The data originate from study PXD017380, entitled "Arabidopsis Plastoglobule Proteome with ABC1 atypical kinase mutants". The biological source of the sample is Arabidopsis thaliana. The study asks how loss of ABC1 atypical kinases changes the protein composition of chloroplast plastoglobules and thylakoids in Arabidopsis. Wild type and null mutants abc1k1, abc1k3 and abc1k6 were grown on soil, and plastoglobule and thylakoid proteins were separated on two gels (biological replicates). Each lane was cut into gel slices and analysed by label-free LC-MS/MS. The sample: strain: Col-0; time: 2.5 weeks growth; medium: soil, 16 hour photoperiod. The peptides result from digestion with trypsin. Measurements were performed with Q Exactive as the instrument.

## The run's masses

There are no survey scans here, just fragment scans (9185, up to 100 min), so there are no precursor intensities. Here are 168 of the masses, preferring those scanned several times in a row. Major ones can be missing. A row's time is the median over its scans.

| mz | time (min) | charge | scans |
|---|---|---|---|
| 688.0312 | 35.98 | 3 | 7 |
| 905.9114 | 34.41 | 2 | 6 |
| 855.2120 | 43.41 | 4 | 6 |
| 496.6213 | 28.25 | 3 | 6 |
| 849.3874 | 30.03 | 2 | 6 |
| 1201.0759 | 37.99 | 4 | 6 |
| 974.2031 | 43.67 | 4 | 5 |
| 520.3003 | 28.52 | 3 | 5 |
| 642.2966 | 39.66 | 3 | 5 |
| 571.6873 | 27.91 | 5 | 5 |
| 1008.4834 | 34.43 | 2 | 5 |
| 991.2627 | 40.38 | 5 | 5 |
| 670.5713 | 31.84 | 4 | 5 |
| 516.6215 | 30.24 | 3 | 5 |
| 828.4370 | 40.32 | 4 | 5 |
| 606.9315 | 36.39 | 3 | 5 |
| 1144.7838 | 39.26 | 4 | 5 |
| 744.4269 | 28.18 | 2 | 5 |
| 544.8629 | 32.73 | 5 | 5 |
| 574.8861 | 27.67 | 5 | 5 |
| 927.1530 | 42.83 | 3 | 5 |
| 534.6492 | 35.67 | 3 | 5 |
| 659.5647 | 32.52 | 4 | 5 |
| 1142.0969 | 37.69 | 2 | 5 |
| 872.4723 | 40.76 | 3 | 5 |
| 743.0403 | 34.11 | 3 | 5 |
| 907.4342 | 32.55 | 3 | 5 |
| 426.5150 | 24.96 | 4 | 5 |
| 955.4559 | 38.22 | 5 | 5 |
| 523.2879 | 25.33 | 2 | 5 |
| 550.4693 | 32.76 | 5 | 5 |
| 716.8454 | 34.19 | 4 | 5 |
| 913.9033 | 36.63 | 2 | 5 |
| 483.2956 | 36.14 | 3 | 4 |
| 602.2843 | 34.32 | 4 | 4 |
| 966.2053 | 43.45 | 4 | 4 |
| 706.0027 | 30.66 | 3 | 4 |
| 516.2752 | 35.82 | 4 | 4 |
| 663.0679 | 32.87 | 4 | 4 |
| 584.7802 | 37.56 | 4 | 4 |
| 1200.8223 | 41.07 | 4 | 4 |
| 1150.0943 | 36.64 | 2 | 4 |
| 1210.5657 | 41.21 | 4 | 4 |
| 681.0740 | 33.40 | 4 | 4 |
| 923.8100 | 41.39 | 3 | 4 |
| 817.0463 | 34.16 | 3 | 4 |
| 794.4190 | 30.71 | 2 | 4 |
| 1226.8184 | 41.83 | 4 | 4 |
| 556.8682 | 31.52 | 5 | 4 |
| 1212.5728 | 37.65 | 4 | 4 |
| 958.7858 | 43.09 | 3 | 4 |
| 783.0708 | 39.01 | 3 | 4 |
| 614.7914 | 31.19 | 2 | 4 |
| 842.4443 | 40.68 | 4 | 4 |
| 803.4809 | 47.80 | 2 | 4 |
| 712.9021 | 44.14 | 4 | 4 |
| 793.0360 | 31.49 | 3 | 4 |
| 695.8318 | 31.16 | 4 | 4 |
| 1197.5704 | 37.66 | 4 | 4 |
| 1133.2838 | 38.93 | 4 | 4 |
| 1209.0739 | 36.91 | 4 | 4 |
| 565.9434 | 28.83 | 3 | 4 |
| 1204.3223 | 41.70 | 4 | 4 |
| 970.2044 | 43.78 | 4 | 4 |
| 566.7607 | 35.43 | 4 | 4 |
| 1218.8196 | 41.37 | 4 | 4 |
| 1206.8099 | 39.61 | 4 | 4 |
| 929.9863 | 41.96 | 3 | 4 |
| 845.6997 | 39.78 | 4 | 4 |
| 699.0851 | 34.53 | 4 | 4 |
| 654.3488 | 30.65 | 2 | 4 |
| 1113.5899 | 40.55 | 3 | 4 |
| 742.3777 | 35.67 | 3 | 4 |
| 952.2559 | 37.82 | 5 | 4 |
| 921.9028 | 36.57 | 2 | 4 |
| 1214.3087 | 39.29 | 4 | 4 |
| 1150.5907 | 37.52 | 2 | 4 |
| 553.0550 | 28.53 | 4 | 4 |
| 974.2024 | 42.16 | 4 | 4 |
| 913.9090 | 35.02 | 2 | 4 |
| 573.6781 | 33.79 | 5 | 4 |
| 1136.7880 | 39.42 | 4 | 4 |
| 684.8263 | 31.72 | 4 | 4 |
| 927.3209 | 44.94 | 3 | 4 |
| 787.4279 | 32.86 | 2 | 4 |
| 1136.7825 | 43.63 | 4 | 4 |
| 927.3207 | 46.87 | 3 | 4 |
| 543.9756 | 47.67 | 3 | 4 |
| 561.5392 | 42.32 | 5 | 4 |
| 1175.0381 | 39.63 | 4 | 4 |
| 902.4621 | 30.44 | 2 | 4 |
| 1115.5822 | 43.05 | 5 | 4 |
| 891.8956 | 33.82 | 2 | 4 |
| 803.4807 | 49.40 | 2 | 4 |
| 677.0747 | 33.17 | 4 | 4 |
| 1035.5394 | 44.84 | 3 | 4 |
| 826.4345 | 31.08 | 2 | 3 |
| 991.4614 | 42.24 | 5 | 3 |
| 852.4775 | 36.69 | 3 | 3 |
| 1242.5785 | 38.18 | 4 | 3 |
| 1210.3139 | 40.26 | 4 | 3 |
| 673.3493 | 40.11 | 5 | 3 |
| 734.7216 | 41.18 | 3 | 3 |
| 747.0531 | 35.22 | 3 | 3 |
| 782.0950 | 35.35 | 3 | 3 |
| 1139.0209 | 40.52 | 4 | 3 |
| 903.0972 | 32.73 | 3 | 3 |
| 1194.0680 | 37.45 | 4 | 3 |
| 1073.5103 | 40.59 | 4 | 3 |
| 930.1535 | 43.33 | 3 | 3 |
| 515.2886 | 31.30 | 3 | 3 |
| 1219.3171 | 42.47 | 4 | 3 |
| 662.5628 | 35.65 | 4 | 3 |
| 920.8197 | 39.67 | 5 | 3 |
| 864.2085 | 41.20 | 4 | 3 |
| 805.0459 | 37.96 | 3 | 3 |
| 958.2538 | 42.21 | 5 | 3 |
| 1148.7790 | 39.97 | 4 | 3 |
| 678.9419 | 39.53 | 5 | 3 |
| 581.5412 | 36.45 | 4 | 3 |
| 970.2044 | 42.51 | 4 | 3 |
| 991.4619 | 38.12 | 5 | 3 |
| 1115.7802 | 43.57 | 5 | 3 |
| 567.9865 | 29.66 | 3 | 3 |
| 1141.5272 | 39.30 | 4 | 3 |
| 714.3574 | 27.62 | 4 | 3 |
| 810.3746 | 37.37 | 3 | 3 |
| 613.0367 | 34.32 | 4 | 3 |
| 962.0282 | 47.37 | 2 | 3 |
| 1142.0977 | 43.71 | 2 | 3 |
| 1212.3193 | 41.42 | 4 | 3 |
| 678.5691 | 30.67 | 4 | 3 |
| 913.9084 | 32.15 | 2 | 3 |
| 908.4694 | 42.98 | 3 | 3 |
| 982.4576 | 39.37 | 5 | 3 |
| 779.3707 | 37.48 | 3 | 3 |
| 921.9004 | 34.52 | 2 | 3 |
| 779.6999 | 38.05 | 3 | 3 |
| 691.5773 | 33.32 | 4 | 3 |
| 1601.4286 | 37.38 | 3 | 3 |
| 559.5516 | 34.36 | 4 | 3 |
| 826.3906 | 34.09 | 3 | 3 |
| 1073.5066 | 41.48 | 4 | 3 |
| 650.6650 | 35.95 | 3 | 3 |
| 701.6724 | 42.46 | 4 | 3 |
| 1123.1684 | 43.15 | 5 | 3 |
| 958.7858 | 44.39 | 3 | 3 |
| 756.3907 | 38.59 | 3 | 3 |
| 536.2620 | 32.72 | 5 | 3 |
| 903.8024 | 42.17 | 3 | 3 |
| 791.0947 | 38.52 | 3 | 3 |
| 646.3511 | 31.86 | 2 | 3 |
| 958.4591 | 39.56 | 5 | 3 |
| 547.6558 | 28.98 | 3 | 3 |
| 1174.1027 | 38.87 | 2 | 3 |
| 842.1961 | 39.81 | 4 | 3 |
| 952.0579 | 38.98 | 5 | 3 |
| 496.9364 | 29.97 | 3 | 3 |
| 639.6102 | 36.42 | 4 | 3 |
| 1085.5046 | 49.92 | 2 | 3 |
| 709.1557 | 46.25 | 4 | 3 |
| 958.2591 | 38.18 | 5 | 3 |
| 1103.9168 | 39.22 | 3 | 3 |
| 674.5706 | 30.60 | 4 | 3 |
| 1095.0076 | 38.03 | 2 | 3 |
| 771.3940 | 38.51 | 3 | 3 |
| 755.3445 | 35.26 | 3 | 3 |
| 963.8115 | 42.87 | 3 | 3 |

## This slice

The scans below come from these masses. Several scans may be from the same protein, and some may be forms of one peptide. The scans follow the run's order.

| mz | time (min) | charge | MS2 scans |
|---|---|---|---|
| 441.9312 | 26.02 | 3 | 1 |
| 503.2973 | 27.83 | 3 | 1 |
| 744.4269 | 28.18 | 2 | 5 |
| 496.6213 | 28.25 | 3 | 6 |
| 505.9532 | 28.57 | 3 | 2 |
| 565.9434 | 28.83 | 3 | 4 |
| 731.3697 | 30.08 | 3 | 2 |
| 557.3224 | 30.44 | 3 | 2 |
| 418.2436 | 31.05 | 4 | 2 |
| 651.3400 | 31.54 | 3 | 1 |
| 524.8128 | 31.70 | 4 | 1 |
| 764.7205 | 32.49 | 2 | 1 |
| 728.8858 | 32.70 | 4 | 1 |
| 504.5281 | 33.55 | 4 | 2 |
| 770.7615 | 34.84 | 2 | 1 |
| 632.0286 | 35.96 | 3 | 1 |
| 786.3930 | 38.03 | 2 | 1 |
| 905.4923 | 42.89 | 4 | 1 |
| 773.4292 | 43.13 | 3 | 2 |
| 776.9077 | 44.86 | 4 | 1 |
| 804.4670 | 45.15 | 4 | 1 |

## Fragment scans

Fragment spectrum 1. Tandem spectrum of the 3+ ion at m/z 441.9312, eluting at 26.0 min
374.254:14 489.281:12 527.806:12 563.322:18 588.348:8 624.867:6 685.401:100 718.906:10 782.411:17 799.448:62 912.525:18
Ion assignments: 374.254 [y3], 489.281 [y4], 588.348 [y5], 685.401 [y6], 799.448 [y7], 912.525 [y8], 527.806 [y10++], 563.322 [y11++], 782.411 [y7-NH3]
Plausible peptides:
1. VVAAALNPVDAKR 99%
Protein: NADPH-dependent alkenal/one oxidoreductase, chloroplastic (AOR, Q9ZUC1)

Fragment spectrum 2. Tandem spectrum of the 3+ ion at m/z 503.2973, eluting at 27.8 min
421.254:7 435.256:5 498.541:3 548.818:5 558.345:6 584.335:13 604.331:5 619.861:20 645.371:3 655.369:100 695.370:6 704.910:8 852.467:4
Relative to scan 1, this peptide measures about 184.10 Da heavier. Shifted by that mass, divided by the ion's charge: scan 1's y3 to 558.345 (y4 here), y10++ to 619.861 (y11++ here), y11++ to 655.369 (y12++ here).
Ion assignments: 558.345 [y4], 435.256 [y7++], 548.818 [y9++], 584.335 [y10++], 619.861 [y11++], 655.369 [y12++], 704.910 [y13++], 852.467 [y7-NH3]
Plausible peptides:
1. VVAAALNPVDAK[Formyl]RR 80%
Protein: NADPH-dependent alkenal/one oxidoreductase, chloroplastic (AOR, Q9ZUC1), if the peptide is right

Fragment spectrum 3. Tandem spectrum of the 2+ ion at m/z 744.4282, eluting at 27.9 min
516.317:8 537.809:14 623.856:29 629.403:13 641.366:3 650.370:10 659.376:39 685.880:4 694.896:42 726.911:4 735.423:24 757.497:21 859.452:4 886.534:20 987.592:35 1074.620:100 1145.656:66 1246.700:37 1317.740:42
Ion assignments: 516.317 [y4], 629.403 [y5], 757.497 [y6], 886.534 [y7], 987.592 [y8], 1074.620 [y9], 537.809 [y9++], 1145.656 [y10], 1246.700 [y11], 623.856 [y11++], 1317.740 [y12], 659.376 [y12++], 694.896 [y13++], 859.452 [b9], 650.370 [y12-H2O++], 685.880 [y13-H2O++], 735.423 [precursor-H2O++]
Plausible peptides:
1. VAATASTEKLELVR 99%
Protein: NADPH-dependent alkenal/one oxidoreductase, chloroplastic (AOR, Q9ZUC1)

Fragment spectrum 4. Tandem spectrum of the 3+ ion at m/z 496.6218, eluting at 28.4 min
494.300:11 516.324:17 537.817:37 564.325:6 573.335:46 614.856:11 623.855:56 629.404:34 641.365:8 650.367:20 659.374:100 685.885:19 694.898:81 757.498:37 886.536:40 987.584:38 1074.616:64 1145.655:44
The same neutral mass as scan 3, in a different charge state and at about the same time. Recurring here: that scan's y7, y8, y9, y9++, y10, y11++, y12++ and y13++.
Ion assignments: 516.324 [y4], 629.404 [y5], 757.498 [y6], 886.536 [y7], 987.584 [y8], 494.300 [y8++], 1074.616 [y9], 537.817 [y9++], 1145.655 [y10], 573.335 [y10++], 623.855 [y11++], 659.374 [y12++], 694.898 [y13++], 564.325 [y10-H2O++], 614.856 [y11-H2O++], 650.367 [y12-H2O++], 685.885 [y13-H2O++]
Plausible peptides:
1. VAATASTEKLELVR 99%
Protein: NADPH-dependent alkenal/one oxidoreductase, chloroplastic (AOR, Q9ZUC1)

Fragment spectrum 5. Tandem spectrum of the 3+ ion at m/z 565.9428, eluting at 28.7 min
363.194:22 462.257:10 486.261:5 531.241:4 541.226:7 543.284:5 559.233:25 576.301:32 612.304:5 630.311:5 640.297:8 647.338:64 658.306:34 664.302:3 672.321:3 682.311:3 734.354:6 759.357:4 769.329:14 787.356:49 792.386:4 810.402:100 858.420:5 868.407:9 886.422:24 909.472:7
Ion assignments: 363.194 [y3], 462.257 [y4], 576.301 [y5], 647.338 [y6], 810.402 [y7], 909.472 [y8], 734.354 [y13++], 486.261 [b4], 543.284 [b5], 658.306 [b6], 787.356 [b7], 886.422 [b8], 630.311 [y6-NH3], 792.386 [y7-H2O], 640.297 [b6-H2O], 868.407 [b8-H2O], 759.357 [a7], 858.420 [a8]
Plausible peptides:
1. DLKEGDEVYANVSEK 99%
Protein: NADPH-dependent alkenal/one oxidoreductase, chloroplastic (AOR, Q9ZUC1)

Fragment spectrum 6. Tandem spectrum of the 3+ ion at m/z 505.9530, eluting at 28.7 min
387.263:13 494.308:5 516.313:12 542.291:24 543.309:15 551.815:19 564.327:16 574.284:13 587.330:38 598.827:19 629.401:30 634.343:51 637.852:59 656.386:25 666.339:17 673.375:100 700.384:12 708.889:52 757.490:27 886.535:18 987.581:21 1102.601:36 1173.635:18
Compared with scan 4, this peptide measures about 27.99 Da heavier. Shared peaks include that scan's y4, y5, y6, y7 and y8. Moved by the same mass, divided by the ion's charge: scan 4's y9 to 1102.601, y9++ to 551.815, y10 to 1173.635, y10++ to 587.330, y11++ to 637.852.
Ion assignments: 516.313 [y4], 629.401 [y5], 757.490 [y6], 886.535 [y7], 987.581 [y8], 1102.601 [y9], 551.815 [y9++], 1173.635 [y10], 587.330 [y10++], 637.852 [y11++], 673.375 [y12++], 708.889 [y13++], 700.384 [y13-NH3++]
Plausible peptides:
1. VAATAS[Formyl]TEKLELVR 85%
Protein: NADPH-dependent alkenal/one oxidoreductase, chloroplastic (AOR, Q9ZUC1)

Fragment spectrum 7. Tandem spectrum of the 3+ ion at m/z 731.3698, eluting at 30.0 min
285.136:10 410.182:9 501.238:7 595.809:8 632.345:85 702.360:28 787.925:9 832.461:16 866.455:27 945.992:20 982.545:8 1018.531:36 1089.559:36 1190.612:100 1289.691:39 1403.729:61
Ion assignments: 632.345 [y5], 832.461 [y7], 1018.531 [y9], 1089.559 [y10], 1190.612 [y11], 595.809 [y11++], 1289.691 [y12], 1403.729 [y13], 702.360 [y13++], 866.455 [y17++]
Plausible peptides:
1. SSQSASAAVNVTADASIPKEMK 90%
Protein: NADPH-dependent alkenal/one oxidoreductase, chloroplastic (AOR, Q9ZUC1)

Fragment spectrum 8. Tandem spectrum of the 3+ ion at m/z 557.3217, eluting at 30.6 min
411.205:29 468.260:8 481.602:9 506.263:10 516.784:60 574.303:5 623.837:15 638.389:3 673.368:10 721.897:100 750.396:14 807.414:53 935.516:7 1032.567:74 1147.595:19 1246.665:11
Ion assignments: 750.396 [y6], 807.414 [y7], 935.516 [y8], 468.260 [y8++], 1032.567 [y9], 516.784 [y9++], 1147.595 [y10], 574.303 [y10++], 1246.665 [y11], 623.837 [y11++], 673.368 [y12++], 721.897 [y13++], 481.602 [y13+++], 638.389 [b6]
Plausible peptides:
1. VKPVVDPKGPFPFSR 99%
Protein: NADPH-dependent alkenal/one oxidoreductase, chloroplastic (AOR, Q9ZUC1)

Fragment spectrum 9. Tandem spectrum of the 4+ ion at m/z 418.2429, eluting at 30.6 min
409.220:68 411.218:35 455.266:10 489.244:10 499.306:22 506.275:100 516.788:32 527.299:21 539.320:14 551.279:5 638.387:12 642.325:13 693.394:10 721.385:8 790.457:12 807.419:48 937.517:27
Same neutral mass as scan 8, in a different charge state and at about the same time. The peaks in common include scan 8's b6, y7 and y9++.
Ion assignments: 409.220 [y3], 506.275 [y4], 807.419 [y7], 516.788 [y9++], 638.387 [b6], 489.244 [y4-NH3], 527.299 [int PKGPF]
Plausible peptides:
1. VKPVVDPKGPFPFSR 90%
Protein: NADPH-dependent alkenal/one oxidoreductase, chloroplastic (AOR, Q9ZUC1)

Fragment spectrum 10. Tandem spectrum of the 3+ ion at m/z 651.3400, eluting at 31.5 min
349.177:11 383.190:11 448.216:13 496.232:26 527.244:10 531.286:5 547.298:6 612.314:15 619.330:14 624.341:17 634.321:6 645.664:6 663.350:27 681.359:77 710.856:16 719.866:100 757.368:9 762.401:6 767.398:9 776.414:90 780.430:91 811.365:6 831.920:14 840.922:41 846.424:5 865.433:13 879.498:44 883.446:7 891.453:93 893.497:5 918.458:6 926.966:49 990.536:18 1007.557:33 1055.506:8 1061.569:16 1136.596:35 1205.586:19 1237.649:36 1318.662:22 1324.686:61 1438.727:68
Ion assignments: no ion series assigned
Plausible peptides: no reliable match

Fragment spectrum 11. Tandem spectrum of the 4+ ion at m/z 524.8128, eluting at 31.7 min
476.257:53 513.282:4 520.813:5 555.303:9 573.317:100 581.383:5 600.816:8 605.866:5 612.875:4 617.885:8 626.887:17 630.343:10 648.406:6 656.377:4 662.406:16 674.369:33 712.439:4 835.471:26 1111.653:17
Ion assignments: 573.317 [y5], 674.369 [y6], 712.439 [b7], 626.887 [b13++], 662.406 [b14++], 617.885 [b13-H2O++]
Plausible peptides:
1. VIKEGGKVVALTGAVTPPGFR 90%
Protein: NADPH-dependent alkenal/one oxidoreductase, chloroplastic (AOR, Q9ZUC1)

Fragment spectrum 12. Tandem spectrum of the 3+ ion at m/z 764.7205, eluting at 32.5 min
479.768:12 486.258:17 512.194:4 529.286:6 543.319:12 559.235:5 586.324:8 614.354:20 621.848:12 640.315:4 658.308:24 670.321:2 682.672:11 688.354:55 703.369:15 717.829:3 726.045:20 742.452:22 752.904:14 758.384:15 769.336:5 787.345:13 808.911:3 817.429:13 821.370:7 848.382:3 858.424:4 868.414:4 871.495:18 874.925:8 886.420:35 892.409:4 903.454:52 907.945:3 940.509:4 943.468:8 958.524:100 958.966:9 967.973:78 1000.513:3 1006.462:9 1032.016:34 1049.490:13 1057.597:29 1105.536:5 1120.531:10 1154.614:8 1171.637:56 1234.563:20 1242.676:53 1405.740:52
Ion assignments: 543.319 [y5], 614.354 [y6], 742.452 [y7], 871.495 [y8], 958.524 [y9], 479.768 [y9++], 1057.597 [y10], 1171.637 [y11], 586.324 [y11++], 1242.676 [y12], 621.848 [y12++], 1405.740 [y13], 703.369 [y13++], 752.904 [y14++], 817.429 [y15++], 903.454 [y17++], 967.973 [y18++], 1032.016 [y19++], 688.354 [y19+++], 726.045 [y20+++], 486.258 [b4], 658.308 [b6], 787.345 [b7], 886.420 [b8], 1049.490 [b9], 1120.531 [b10], 1234.563 [b11], 874.925 [b16++], 940.509 [y9-H2O], 1154.614 [y11-NH3], 808.911 [y15-NH3++], 958.966 [y18-H2O++], 769.336 [b7-H2O], 868.414 [b8-H2O], 858.424 [a8], 758.384 [precursor-H2O+++]
Plausible peptides:
1. DLKEGDEVYANVSEKALEGPK isolated at M+1 99%
Protein: NADPH-dependent alkenal/one oxidoreductase, chloroplastic (AOR, Q9ZUC1)

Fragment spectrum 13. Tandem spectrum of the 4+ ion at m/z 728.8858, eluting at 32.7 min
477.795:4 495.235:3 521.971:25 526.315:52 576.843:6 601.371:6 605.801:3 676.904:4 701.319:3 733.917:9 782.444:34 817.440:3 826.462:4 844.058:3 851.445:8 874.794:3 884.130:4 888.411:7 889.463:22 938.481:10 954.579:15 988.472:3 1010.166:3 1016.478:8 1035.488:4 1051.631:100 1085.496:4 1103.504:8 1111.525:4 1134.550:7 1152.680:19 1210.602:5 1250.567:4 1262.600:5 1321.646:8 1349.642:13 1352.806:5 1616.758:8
Ion assignments: 601.371 [y5], 954.579 [y8], 477.795 [y8++], 1051.631 [y9], 526.315 [y9++], 1152.680 [y10], 576.843 [y10++], 1352.806 [y12], 676.904 [y12++], 733.917 [y14++], 782.444 [y15++], 521.971 [y15+++], 817.440 [y23+++], 889.463 [y25+++], 938.481 [y26+++], 1134.550 [b10], 1262.600 [b11], 1349.642 [b12], 988.472 [b9-NH3], 1321.646 [a12]
Plausible peptides:
1. VFDTTLRDGEQSPGGSLTPPQKLEIAR 90%
Protein: Methylthioalkylmalate synthase 1, chloroplastic (MAM1, Q9FG67)

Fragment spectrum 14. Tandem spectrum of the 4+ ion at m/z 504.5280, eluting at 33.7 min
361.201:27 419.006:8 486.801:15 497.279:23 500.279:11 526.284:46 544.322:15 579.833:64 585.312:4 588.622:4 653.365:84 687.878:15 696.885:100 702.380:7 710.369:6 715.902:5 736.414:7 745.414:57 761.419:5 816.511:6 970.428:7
Ion assignments: 816.511 [y7], 486.801 [y8++], 544.322 [y9++], 579.833 [y10++], 653.365 [y11++], 696.885 [y12++], 745.414 [y13++], 497.279 [y13+++], 526.284 [b4], 710.369 [b6], 687.878 [y12-H2O++], 736.414 [y13-H2O++], 361.201 [b3-H2O], 500.279 [precursor-NH3++++]
Plausible peptides:
1. HLQFPSFADRLETAVKR 90%
Protein: Isocitrate dehydrogenase [NAD] regulatory subunit 2, mitochondrial (IDH2, P93032)

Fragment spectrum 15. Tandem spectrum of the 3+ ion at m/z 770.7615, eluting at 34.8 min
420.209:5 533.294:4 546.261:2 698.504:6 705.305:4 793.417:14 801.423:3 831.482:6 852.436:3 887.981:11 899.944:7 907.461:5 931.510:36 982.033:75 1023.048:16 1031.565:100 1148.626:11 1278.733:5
Ion assignments: 420.209 [y4], 533.294 [y5], 793.417 [y7], 907.461 [y8], 1148.626 [y10], 887.981 [y16++], 931.510 [y17++], 982.033 [y18++], 1031.565 [y19++], 1023.048 [y19-NH3++]
Plausible peptides:
1. FVVTSNGDVLKKLNPYIESGK isolated at M+2 90%
Protein: NADPH-dependent alkenal/one oxidoreductase, chloroplastic (AOR, Q9ZUC1)

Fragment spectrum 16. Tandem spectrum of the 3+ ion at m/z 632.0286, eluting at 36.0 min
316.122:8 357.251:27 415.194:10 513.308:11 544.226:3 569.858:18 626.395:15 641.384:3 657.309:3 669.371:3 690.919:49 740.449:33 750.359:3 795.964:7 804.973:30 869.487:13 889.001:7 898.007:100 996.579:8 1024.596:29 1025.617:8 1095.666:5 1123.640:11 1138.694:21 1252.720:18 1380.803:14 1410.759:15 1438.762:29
Ion assignments: 357.251 [y3], 1025.617 [y10], 513.308 [y10++], 1138.694 [y11], 569.858 [y11++], 626.395 [y12++], 1380.803 [y13], 690.919 [y13++], 740.449 [y14++], 804.973 [y15++], 869.487 [y16++], 898.007 [y17++], 1438.762 [b14], 795.964 [y15-H2O++], 889.001 [y17-H2O++], 1410.759 [a14]
Plausible peptides:
1. VGEEVEILGLREGGVPLK 99%
Protein: Elongation factor Tu, mitochondrial (TUFA, Q9ZT91)

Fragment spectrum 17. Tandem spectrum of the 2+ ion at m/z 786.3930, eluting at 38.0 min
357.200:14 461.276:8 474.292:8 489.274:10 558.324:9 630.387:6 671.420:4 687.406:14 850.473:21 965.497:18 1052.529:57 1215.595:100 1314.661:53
Ion assignments: 474.292 [y4], 630.387 [y6], 687.406 [y7], 850.473 [y8], 965.497 [y9], 1052.529 [y10], 1215.595 [y11], 1314.661 [y12]
Plausible peptides:
1. AWVYSDYGGVDVLK 99%
Protein: NADPH-dependent alkenal/one oxidoreductase, chloroplastic (AOR, Q9ZUC1)

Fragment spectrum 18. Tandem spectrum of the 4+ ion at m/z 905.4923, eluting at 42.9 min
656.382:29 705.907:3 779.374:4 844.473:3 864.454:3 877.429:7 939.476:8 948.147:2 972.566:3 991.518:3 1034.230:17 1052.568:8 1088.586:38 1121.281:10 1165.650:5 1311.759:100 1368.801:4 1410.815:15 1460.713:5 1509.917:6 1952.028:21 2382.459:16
Ion assignments: 844.473 [y7], 972.566 [y8], 1311.759 [y11], 656.382 [y11++], 1410.815 [y12], 705.907 [y12++], 1509.917 [y13], 1121.281 [y30+++]
Plausible peptides:
1. AWVYSDYGGVDVLKLESNIVVPEIKEDQVLIK 60%
Protein: NADPH-dependent alkenal/one oxidoreductase, chloroplastic (AOR, Q9ZUC1), if the peptide is right

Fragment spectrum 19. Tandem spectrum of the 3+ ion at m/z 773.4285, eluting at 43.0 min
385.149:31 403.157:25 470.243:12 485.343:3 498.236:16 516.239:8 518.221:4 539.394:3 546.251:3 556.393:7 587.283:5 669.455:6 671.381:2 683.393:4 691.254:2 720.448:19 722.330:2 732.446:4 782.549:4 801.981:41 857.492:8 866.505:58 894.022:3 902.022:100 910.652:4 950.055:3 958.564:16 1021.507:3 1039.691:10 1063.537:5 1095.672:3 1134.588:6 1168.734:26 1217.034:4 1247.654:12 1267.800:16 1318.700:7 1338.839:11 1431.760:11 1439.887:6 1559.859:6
Ion assignments: 485.343 [y4], 556.393 [y5], 669.455 [y6], 782.549 [y7], 910.652 [y8], 1039.691 [y9], 1168.734 [y10], 1267.800 [y11], 1338.839 [y12], 1439.887 [y13], 720.448 [y13++], 801.981 [y14++], 866.505 [y15++], 902.022 [y16++], 958.564 [y17++], 403.157 [b4], 516.239 [b5], 587.283 [b6], 857.492 [y15-H2O++], 950.055 [y17-NH3++], 385.149 [b4-H2O], 498.236 [b5-H2O]
Plausible peptides:
1. [Gln->pyro-Glu]-QFGSLAEYTAVEEKLLALKPK 99%
Protein: NADPH-dependent alkenal/one oxidoreductase, chloroplastic (AOR, Q9ZUC1)

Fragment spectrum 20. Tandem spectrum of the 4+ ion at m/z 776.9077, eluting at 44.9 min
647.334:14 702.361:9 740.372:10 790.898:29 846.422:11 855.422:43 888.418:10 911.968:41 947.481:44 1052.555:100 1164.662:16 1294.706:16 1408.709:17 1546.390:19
Ion assignments: 647.334 [y12++], 1408.709 [y13], 740.372 [y14++], 790.898 [y15++], 855.422 [y16++], 911.968 [y17++], 947.481 [y18++], 1052.555 [y20++], 888.418 [b9], 846.422 [y16-H2O++]
Plausible peptides:
1. NIDFAQAAGLPLAIETADEGLVRTEFSAGK 90%
Protein: NADPH-dependent alkenal/one oxidoreductase, chloroplastic (AOR, Q9ZUC1)

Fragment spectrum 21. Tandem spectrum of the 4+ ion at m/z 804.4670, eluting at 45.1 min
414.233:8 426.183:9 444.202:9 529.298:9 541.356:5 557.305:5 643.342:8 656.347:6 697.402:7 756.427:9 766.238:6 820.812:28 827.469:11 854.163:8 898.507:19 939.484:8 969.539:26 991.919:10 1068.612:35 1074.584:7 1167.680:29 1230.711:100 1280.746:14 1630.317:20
Ion assignments: 529.298 [y5], 643.342 [y6], 756.427 [y7], 827.469 [y8], 414.233 [y8++], 898.507 [y9], 969.539 [y10], 1068.612 [y11], 1167.680 [y12], 1230.711 [y23++], 820.812 [y23+++], 444.202 [b4]
Plausible peptides:
1. LESNIVVPEIKEDQVLIKVVAAALNPVDAK 90%
Protein: NADPH-dependent alkenal/one oxidoreductase, chloroplastic (AOR, Q9ZUC1)

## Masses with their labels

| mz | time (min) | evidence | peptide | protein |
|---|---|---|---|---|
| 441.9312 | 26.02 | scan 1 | VVAAALNPVDAKR | AOR |
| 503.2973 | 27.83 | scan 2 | VVAAALNPVDAK[Formyl]RR (uncertain) | AOR, if the peptide is right |
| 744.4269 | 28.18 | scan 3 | VAATASTEKLELVR | AOR |
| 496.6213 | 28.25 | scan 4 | VAATASTEKLELVR | AOR |
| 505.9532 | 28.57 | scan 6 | VAATAS[Formyl]TEKLELVR | AOR |
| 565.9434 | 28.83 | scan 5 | DLKEGDEVYANVSEK | AOR |
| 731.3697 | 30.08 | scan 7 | SSQSASAAVNVTADASIPKEMK | AOR |
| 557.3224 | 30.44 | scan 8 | VKPVVDPKGPFPFSR | AOR |
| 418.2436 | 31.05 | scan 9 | VKPVVDPKGPFPFSR | AOR |
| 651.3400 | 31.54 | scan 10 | unassigned | - |
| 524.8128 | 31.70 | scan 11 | VIKEGGKVVALTGAVTPPGFR | AOR |
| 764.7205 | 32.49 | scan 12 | DLKEGDEVYANVSEKALEGPK isolated at M+1 | AOR |
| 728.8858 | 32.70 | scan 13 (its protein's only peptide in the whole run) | VFDTTLRDGEQSPGGSLTPPQKLEIAR | MAM1 (rests on one peptide) |
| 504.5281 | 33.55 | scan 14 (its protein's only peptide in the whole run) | HLQFPSFADRLETAVKR | IDH2 (rests on one peptide) |
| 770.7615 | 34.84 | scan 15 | FVVTSNGDVLKKLNPYIESGK isolated at M+2 | AOR |
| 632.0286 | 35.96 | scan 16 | VGEEVEILGLREGGVPLK | TUFA |
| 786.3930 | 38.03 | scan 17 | AWVYSDYGGVDVLK | AOR |
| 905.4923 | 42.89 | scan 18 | AWVYSDYGGVDVLKLESNIVVPEIKEDQVLIK (uncertain) | AOR, if the peptide is right |
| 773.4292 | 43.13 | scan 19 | [Gln->pyro-Glu]-QFGSLAEYTAVEEKLLALKPK | AOR |
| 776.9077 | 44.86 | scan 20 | NIDFAQAAGLPLAIETADEGLVRTEFSAGK | AOR |
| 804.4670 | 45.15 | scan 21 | LESNIVVPEIKEDQVLIKVVAAALNPVDAK | AOR |

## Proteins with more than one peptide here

- Scans 1, 3, 4, 5, 6, 7, 8, 9, 11, 12, 15, 17, 19, 20 and 21: 12 peptides of NADPH-dependent alkenal/one oxidoreductase, chloroplastic (AOR, Q9ZUC1). These scans cover residues 58-124, 157-228, 256-269 and 307-363 of its 386 residues. Scans 2 and 18 may belong here too.